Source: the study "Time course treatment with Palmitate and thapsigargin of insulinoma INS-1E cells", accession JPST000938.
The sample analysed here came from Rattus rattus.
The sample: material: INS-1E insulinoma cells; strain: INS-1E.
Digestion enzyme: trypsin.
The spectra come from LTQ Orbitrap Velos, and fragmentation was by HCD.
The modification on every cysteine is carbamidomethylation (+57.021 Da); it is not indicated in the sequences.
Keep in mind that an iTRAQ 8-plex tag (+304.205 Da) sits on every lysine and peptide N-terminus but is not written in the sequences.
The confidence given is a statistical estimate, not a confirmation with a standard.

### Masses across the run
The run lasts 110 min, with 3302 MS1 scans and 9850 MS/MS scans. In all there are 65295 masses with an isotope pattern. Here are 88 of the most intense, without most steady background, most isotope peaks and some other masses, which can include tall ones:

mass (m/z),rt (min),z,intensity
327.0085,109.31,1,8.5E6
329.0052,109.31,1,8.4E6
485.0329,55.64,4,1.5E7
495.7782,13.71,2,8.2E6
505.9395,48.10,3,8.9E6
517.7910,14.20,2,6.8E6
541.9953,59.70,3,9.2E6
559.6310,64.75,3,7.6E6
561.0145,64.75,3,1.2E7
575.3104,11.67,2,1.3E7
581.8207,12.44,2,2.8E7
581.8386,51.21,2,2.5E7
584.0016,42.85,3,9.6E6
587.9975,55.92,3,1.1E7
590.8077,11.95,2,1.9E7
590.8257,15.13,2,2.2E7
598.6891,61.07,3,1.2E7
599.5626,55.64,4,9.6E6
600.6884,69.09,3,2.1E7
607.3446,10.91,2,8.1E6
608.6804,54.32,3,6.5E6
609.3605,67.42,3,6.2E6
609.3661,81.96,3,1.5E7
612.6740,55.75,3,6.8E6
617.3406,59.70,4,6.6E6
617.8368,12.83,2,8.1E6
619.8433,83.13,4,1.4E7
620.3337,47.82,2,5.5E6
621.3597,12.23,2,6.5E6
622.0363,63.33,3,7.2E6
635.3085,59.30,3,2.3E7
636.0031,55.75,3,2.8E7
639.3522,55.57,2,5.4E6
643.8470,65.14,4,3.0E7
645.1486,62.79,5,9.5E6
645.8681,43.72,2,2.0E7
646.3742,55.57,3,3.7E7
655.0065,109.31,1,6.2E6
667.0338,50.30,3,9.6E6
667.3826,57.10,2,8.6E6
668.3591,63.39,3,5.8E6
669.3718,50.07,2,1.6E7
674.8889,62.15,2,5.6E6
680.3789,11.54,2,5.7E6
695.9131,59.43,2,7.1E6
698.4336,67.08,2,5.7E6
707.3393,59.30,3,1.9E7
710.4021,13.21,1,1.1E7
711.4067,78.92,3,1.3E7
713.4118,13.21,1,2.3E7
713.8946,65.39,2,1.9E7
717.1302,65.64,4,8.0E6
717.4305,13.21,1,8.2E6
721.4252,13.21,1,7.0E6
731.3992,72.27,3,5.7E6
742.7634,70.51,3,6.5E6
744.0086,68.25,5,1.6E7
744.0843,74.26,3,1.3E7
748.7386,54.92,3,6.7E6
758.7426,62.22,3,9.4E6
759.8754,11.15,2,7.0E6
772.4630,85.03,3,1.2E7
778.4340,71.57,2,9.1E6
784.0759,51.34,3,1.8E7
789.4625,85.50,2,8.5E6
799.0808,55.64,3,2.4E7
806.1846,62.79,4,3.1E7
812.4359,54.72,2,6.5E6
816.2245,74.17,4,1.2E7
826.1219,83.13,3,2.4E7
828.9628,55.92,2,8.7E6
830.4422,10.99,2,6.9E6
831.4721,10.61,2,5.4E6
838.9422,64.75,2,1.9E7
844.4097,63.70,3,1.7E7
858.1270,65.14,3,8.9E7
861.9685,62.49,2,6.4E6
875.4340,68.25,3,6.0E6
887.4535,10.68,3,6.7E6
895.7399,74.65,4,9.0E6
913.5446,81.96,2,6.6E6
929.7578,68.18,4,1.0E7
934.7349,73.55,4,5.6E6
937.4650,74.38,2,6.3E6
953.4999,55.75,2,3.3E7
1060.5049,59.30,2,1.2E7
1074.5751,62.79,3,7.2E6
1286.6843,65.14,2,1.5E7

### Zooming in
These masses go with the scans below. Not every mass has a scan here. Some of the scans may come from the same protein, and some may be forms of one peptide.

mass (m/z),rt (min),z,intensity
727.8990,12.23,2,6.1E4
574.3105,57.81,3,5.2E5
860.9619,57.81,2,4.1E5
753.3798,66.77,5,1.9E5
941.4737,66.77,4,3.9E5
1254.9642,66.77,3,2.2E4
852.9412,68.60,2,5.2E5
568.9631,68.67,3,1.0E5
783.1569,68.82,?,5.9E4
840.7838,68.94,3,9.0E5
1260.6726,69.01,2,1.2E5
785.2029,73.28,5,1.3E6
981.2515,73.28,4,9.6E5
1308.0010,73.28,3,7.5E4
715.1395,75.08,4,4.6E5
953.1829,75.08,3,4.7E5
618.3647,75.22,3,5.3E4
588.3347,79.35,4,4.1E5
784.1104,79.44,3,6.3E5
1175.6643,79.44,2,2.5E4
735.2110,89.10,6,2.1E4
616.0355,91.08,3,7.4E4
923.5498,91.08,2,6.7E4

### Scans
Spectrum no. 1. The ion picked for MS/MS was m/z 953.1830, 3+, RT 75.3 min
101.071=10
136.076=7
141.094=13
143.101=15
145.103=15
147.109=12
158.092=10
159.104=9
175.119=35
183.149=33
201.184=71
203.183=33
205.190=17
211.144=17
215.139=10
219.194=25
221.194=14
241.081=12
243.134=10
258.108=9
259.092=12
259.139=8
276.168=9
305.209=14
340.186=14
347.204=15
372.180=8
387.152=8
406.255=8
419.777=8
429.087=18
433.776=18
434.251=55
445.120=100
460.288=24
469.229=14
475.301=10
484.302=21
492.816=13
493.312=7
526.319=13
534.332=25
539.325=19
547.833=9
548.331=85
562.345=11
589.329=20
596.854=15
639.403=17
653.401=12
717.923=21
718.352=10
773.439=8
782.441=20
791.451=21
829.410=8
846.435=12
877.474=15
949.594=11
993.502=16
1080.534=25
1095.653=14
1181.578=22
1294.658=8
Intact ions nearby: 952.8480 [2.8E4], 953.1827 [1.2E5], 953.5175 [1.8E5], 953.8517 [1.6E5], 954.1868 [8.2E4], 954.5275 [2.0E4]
Interpreted peaks:
- 101.071: imm Q
- 158.092: y1-17
- 175.119: y1
- 183.149: internal PL-28
- 211.144: internal PL
- 215.139: internal LT
- 241.081: internal EE-18
- 243.134: internal LE
- 258.108: internal QE
- 259.092: internal EE
- 259.139: y2-17
- 276.168: y2
- 305.209: cleaved tag
- 340.186: internal PLE
- 347.204: y3
- 372.180: internal LEE
- 387.152: internal QEE
- 406.255: a1
- 433.776: b2(2+)
- 434.251: b1
- 460.288: y4
- 469.229: internal PLEE
- 475.301: b3-18(2+)
- 484.302: b3(2+)
- 539.325: b4-18(2+)
- 548.331: b4(2+)
- 589.329: y5
- 596.854: b5(2+)
- 653.401: b6(2+)
- 717.923: b7(2+)
- 718.352: y6
- 773.439: b8-18(2+)
- 782.441: b8(2+)
- 829.410: y7-17
- 846.435: y7
- 949.594: b3-18
- 993.502: y8
- 1080.534: y9
- 1095.653: b4
- 1181.578: y10
- 1294.658: y11
Best candidate: EKTQPLEELTSFQEEIATR
Certainty: 99%

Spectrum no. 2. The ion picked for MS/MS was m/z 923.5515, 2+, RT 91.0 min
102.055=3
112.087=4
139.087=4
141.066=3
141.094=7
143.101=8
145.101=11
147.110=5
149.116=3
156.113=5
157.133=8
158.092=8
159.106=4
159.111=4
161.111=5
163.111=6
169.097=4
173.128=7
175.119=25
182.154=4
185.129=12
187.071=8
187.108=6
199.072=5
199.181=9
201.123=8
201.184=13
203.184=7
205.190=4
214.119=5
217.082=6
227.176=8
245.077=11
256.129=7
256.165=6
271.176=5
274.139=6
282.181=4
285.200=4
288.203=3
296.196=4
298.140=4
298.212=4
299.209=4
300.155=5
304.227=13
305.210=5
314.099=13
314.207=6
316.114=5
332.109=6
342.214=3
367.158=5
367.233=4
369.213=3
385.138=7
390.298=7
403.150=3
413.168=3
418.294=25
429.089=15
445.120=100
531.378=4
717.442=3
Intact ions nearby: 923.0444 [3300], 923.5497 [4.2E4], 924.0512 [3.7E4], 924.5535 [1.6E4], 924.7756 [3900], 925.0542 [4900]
Interpreted peaks:
- 102.055: imm E
- 112.087: imm R-17
- 158.092: y1-17
- 175.119: y1
- 271.176: y2-17
- 288.203: y2
- 305.210: cleaved tag
- 342.214: y3-17
- 390.298: a1
- 418.294: b1
- 531.378: b2
- 717.442: b4
Best candidate: LIADESVSLLAAALR
Certainty: 90%

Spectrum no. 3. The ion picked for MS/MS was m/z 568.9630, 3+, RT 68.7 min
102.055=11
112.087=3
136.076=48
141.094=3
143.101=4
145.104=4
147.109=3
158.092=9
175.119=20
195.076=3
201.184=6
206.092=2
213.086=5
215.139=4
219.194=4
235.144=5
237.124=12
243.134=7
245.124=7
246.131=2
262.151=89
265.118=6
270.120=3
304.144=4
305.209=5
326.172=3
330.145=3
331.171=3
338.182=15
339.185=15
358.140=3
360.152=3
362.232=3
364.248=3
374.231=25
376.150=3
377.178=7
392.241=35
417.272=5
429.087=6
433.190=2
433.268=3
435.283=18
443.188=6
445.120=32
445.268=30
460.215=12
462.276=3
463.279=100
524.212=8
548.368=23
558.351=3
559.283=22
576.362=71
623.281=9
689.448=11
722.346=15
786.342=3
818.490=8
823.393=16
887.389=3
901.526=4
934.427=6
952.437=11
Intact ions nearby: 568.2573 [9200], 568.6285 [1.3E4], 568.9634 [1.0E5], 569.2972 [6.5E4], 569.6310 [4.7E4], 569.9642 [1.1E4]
Interpreted peaks:
- 102.055: imm E
- 112.087: imm R-17
- 136.076: imm Y
- 158.092: y1-17
- 175.119: y1
- 215.139: internal IE-28
- 237.124: internal TY-28
- 243.134: internal IE
- 245.124: y2-17
- 246.131: y2-17+i
- 262.151: y2
- 265.118: internal TY
- 305.209: cleaved tag
- 360.152: y3-17
- 364.248: a1
- 377.178: y3
- 392.241: b1
- 435.283: a2
- 445.268: b2-18
- 460.215: y4-64
- 463.279: b2
- 524.212: y4
- 548.368: a3
- 558.351: b3-18
- 559.283: y5-64
- 576.362: b3
- 623.281: y5
- 689.448: b4
- 722.346: y6-64
- 786.342: y6
- 818.490: b5
- 823.393: y7-64
- 887.389: y7
- 901.526: b6-18
- 952.437: y8-64
Best candidate: SAIIETYVM[+15.9949]DSR
Certainty: 99%

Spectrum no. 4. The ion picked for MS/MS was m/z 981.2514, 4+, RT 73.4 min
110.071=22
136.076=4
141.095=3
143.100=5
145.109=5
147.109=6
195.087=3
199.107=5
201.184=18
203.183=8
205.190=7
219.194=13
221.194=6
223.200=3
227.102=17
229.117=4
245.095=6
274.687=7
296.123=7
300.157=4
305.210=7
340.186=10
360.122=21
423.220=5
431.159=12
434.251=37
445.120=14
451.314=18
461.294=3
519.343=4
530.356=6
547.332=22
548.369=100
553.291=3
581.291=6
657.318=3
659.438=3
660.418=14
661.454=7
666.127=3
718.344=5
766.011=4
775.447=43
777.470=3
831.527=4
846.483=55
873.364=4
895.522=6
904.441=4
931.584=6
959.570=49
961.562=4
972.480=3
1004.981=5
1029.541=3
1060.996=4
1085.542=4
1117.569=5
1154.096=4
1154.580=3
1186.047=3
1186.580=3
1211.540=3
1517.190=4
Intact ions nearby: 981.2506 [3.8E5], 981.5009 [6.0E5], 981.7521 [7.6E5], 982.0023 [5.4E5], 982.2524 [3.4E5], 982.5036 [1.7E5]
Interpreted peaks:
- 110.071: imm H
- 136.076: imm Y
- 195.087: internal HG
- 199.107: internal PE-28
- 227.102: internal PE
- 229.117: internal LD
- 245.095: internal PM[+15.9949]
- 274.687: y2(2+)
- 300.157: internal LDA
- 305.210: cleaved tag
- 340.186: internal PEL
- 360.122: internal PM[+15.9949]D
- 431.159: internal PM[+15.9949]DA
- 434.251: b1
- 451.314: y1
- 519.343: a2
- 530.356: y2-18
- 547.332: b2
- 548.369: y2
- 660.418: b3
- 661.454: y3
- 775.447: b4
- 831.527: y5-64
- 846.483: b5
- 895.522: y5
- 959.570: b6
- 1029.541: y15-17(2+)
- 1060.996: b16(2+)
- 1117.569: b17(2+)
Best candidate: ELLDALPM[+15.9949]DAYTHGCILHPELTTDSM[+15.9949]IPK
Certainty: 90%

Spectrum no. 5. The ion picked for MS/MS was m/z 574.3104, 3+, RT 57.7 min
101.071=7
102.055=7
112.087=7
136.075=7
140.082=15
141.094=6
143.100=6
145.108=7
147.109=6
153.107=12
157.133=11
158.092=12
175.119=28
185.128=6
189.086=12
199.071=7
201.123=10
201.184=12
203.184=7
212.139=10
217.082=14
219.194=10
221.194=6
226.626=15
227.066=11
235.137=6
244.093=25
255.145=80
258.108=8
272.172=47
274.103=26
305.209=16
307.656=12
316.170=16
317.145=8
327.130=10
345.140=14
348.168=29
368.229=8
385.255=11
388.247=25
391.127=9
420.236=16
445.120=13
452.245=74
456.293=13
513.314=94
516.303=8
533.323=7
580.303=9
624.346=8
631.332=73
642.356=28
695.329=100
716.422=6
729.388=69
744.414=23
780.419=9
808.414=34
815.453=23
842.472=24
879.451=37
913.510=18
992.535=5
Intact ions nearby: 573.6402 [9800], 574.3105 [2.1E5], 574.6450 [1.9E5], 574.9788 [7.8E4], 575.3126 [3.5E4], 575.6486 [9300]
Interpreted peaks:
- 101.071: imm Q
- 102.055: imm E
- 112.087: imm R-17
- 157.133: internal LA-28
- 158.092: y1-17
- 175.119: y1
- 185.128: internal LA
- 189.086: internal SE-28
- 199.071: internal SE-18
- 201.123: internal LS
- 217.082: internal SE
- 244.093: internal QD
- 255.145: y2-17
- 258.108: internal EGA
- 272.172: y2
- 274.103: internal SEG
- 305.209: cleaved tag
- 345.140: internal SEGA
- 368.229: y3-17
- 385.255: y3
- 452.245: b1
- 456.293: y4
- 513.314: y5
- 516.303: b2-64
- 580.303: b2
- 624.346: y6-18
- 631.332: b3-64
- 642.356: y6
- 695.329: b3
- 729.388: y7
- 744.414: b4-64
- 780.419: a4
- 808.414: b4
- 815.453: b5-64
- 842.472: y8
- 879.451: b5
- 913.510: y9
- 992.535: b6
Best candidate: M[+15.9949]QDLALSEGALPR
Certainty: 99%

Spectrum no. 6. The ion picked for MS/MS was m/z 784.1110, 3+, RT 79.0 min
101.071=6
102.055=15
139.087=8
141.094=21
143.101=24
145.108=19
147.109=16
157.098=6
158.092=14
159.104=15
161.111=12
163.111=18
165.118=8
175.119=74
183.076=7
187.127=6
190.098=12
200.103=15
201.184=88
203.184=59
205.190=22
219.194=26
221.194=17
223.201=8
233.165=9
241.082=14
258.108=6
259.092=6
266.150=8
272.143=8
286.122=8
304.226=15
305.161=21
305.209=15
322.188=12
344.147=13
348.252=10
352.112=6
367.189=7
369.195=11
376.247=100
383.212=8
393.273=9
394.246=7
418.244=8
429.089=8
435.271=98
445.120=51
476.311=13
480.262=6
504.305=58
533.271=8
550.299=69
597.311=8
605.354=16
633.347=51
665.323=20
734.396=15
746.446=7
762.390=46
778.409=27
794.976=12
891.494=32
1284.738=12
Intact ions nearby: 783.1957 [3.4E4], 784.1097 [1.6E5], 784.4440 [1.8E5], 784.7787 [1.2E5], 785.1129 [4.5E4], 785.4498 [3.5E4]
Interpreted peaks:
- 101.071: imm Q
- 102.055: imm E
- 158.092: y1-17
- 175.119: y1
- 241.082: internal EE-18
- 258.108: internal QE
- 259.092: internal EE
- 266.150: internal PPA
- 305.161: y2-17
- 305.209: cleaved tag
- 322.188: y2
- 344.147: internal LDD
- 348.252: a1
- 376.247: b1
- 418.244: y3-17
- 435.271: y3
- 476.311: a2
- 504.305: b2
- 533.271: y4-17
- 550.299: y4
- 605.354: a3
- 633.347: b3
- 665.323: y5
- 734.396: a4
- 746.446: y10(2+)
- 762.390: b4
- 778.409: y6
- 794.976: y11(2+)
- 891.494: y7
Best candidate: AQEEPPAKLLDDLFR
Certainty: 99%

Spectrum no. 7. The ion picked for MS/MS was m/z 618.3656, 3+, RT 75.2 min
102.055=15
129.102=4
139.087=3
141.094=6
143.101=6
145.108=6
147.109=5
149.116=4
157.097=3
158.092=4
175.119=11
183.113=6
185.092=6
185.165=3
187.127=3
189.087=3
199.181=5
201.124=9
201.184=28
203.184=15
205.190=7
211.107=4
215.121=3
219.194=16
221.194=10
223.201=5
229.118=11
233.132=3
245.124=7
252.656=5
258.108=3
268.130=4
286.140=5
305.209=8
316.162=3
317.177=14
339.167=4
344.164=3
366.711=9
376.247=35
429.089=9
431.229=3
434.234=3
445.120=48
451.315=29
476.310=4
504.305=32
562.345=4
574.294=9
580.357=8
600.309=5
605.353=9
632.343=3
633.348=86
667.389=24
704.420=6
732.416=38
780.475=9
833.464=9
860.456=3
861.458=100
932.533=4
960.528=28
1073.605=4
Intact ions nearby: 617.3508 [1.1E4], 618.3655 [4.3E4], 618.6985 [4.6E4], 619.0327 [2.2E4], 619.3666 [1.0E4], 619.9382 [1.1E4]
Interpreted peaks:
- 102.055: imm E
- 183.113: internal LS-18
- 201.124: internal LS
- 211.107: internal EV-18
- 229.118: internal EV
- 258.108: internal QE
- 305.209: cleaved tag
- 376.247: b1
- 451.315: y1
- 476.310: a2
- 504.305: b2
- 562.345: y2-18
- 580.357: y2
- 605.353: a3
- 633.348: b3
- 667.389: y3
- 704.420: a4
- 732.416: b4
- 780.475: y4
- 833.464: a5
- 861.458: b5
- 932.533: a6
- 960.528: b6
- 1073.605: b7
Best candidate: AQEVEVLLSEK
Certainty: 99%

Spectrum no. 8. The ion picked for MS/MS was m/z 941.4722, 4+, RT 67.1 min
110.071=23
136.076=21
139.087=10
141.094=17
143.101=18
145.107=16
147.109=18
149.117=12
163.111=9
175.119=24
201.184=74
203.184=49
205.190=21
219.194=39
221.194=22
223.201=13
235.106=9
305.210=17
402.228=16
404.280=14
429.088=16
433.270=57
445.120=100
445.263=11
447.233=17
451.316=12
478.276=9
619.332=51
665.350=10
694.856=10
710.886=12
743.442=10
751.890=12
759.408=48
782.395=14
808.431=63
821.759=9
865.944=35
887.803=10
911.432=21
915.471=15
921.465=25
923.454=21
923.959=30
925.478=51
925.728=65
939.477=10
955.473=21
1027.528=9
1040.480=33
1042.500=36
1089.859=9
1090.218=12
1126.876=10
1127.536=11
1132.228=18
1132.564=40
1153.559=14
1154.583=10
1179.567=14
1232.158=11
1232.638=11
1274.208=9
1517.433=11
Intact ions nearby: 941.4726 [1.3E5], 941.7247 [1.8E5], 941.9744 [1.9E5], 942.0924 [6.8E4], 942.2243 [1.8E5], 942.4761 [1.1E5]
Interpreted peaks:
- 136.076: imm Y
- 175.119: y1
- 305.210: cleaved tag
- 402.228: y7(2+)
- 433.270: b1
- 447.233: y4
- 619.332: b3
- 694.856: y12(2+)
- 751.890: y13(2+)
- 782.395: b4
- 808.431: y14(2+)
- 821.759: y19(3+)
- 865.944: y15(2+)
- 911.432: b5
- 915.471: y8-17
- 923.454: y16(2+)
- 923.959: y16(2+)+i
- 925.478: prec-64(4+)
- 925.728: prec-64(4+)+i
- 1040.480: b6
- 1153.559: b7
- 1179.567: b15-17(2+)
- 1232.158: y19(2+)
Best candidate: QADYEELM[+15.9949]GQKDDLNSQLQESLRANSR
Certainty: 99%

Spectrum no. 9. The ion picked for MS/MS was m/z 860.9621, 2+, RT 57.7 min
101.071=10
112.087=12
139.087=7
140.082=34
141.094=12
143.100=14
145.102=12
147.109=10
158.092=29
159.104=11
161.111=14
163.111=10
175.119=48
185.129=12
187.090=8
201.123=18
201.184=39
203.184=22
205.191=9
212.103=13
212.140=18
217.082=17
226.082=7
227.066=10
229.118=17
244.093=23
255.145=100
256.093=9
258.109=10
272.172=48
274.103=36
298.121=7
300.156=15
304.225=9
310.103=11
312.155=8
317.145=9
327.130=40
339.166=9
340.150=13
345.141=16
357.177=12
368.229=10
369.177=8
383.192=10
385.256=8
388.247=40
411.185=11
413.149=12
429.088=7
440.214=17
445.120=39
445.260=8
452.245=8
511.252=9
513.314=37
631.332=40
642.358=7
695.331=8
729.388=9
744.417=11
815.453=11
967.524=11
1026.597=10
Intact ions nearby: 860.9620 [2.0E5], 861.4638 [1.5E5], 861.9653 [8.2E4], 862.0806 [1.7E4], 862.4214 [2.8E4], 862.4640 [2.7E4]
Same neutral mass as scan 5, at another charge and at about the same time. Recurring here: that scan's b1, b3, y1, y2, y3, y5, y6 and y7.
Interpreted peaks:
- 101.071: imm Q
- 112.087: imm R-17
- 158.092: y1-17
- 175.119: y1
- 255.145: y2-17
- 256.093: internal SEG-18
- 258.109: internal EGA
- 272.172: y2
- 274.103: internal SEG
- 300.156: internal DLA
- 345.141: internal SEGA
- 357.177: internal QDL
- 368.229: y3-17
- 385.256: y3
- 452.245: b1
- 513.314: y5
- 631.332: b3-64
- 642.358: y6
- 695.331: b3
- 729.388: y7
- 744.417: b4-64
- 815.453: b5-64
- 1026.597: y10
Best candidate: M[+15.9949]QDLALSEGALPR
Certainty: 99%

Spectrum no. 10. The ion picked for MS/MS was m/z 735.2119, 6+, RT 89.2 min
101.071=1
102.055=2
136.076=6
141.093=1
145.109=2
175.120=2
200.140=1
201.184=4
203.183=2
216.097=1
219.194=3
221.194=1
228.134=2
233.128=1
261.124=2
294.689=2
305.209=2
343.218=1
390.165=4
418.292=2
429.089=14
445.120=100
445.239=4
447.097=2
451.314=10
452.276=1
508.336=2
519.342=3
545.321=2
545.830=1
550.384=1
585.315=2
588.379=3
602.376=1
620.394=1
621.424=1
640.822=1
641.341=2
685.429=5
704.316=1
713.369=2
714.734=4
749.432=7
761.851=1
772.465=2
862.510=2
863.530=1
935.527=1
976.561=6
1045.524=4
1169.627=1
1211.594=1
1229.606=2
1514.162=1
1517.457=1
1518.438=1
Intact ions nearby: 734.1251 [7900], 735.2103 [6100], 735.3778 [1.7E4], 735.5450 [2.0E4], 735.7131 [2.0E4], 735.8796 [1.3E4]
Interpreted peaks:
- 101.071: imm Q
- 102.055: imm E
- 136.076: imm Y
- 294.689: y2(2+)
- 305.209: cleaved tag
- 343.218: y3(2+)
- 390.165: internal PYE
- 451.314: y1
- 519.342: b2
- 585.315: y7(2+)
- 588.379: y2
- 602.376: b3-18
- 620.394: b3
- 640.822: y8-17(2+)
- 685.429: y3
- 704.316: internal PYESQV
- 749.432: b4
- 772.465: y4
- 862.510: b5
- 935.527: y5
- 976.561: b6
- 1169.627: y7
Best candidate: TLTEINIAFLPYESQVYSLDSADSFQSFYSPHK
Certainty: 90%

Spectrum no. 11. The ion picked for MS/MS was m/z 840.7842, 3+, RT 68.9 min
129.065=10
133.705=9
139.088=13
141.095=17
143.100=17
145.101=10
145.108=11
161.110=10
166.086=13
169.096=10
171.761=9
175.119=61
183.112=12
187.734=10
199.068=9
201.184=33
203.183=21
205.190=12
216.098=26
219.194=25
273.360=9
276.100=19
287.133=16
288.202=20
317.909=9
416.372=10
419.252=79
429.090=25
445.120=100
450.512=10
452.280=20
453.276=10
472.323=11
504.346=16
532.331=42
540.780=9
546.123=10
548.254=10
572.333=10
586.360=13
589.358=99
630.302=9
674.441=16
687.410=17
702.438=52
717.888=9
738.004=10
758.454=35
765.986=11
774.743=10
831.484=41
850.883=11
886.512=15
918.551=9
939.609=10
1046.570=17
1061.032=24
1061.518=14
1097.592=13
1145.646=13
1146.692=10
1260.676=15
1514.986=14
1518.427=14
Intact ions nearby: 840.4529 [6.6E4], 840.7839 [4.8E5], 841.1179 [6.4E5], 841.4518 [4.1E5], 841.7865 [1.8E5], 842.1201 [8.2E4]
Interpreted peaks:
- 175.119: y1
- 216.098: internal SQ
- 276.100: internal M[+15.9949]Q
- 287.133: internal ATN
- 288.202: y2
- 419.252: b1
- 472.323: y4
- 504.346: a2
- 532.331: b2
- 572.333: b3-17
- 586.360: y5
- 589.358: b3
- 674.441: a4
- 687.410: y6
- 702.438: b4
- 758.454: y7
- 831.484: b5
- 886.512: y8
- 1046.570: b7
- 1097.592: y10-64
- 1145.646: b8
- 1260.676: b9
Best candidate: NLGIESQVDVM[+15.9949]QQATNAILR
Certainty: 99%

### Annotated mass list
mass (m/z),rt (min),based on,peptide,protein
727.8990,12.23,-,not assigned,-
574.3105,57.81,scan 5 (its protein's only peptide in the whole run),M[+15.9949]QDLALSEGALPR,Dnajc13 (rests on one peptide)
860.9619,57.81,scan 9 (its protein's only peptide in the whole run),M[+15.9949]QDLALSEGALPR,Dnajc13 (rests on one peptide)
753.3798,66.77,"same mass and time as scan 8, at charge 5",QADYEELM[+15.9949]GQKDDLNSQLQESLRANSR,Gripap1
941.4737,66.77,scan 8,QADYEELM[+15.9949]GQKDDLNSQLQESLRANSR,Gripap1
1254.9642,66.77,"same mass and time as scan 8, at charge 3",QADYEELM[+15.9949]GQKDDLNSQLQESLRANSR,Gripap1
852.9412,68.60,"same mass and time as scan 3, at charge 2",SAIIETYVM[+15.9949]DSR,Gripap1
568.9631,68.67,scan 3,SAIIETYVM[+15.9949]DSR,Gripap1
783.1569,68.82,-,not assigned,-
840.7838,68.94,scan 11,NLGIESQVDVM[+15.9949]QQATNAILR,Ddx46
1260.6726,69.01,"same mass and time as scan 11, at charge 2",NLGIESQVDVM[+15.9949]QQATNAILR,Ddx46
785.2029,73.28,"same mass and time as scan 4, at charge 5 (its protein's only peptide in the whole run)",ELLDALPM[+15.9949]DAYTHGCILHPELTTDSM[+15.9949]IPK,Gdap1l1 (rests on one peptide)
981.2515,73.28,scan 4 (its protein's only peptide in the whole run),ELLDALPM[+15.9949]DAYTHGCILHPELTTDSM[+15.9949]IPK,Gdap1l1 (rests on one peptide)
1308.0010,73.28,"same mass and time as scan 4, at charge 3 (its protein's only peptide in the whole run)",ELLDALPM[+15.9949]DAYTHGCILHPELTTDSM[+15.9949]IPK,Gdap1l1 (rests on one peptide)
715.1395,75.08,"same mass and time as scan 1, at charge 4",EKTQPLEELTSFQEEIATR,Mki67
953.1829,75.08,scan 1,EKTQPLEELTSFQEEIATR,Mki67
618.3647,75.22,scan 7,AQEVEVLLSEK,Gripap1
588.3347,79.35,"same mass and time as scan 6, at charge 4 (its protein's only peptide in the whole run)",AQEEPPAKLLDDLFR,Acin1 (rests on one peptide)
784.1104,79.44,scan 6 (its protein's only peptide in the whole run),AQEEPPAKLLDDLFR,Acin1 (rests on one peptide)
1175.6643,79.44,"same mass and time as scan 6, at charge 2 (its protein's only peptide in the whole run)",AQEEPPAKLLDDLFR,Acin1 (rests on one peptide)
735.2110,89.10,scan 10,TLTEINIAFLPYESQVYSLDSADSFQSFYSPHK,Stxbp1 (or a close relative)
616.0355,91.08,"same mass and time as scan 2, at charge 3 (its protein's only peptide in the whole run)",LIADESVSLLAAALR,Mthfd1l (rests on one peptide)
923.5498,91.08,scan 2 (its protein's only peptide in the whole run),LIADESVSLLAAALR,Mthfd1l (rests on one peptide)

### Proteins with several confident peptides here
- Scans 3, 7 and 8: 3 peptides of GRIP1-associated protein 1 (Gripap1, Q9JHZ4, Rattus norvegicus). These scans cover residues 65-75, 370-396 and 743-754 of its 837 residues.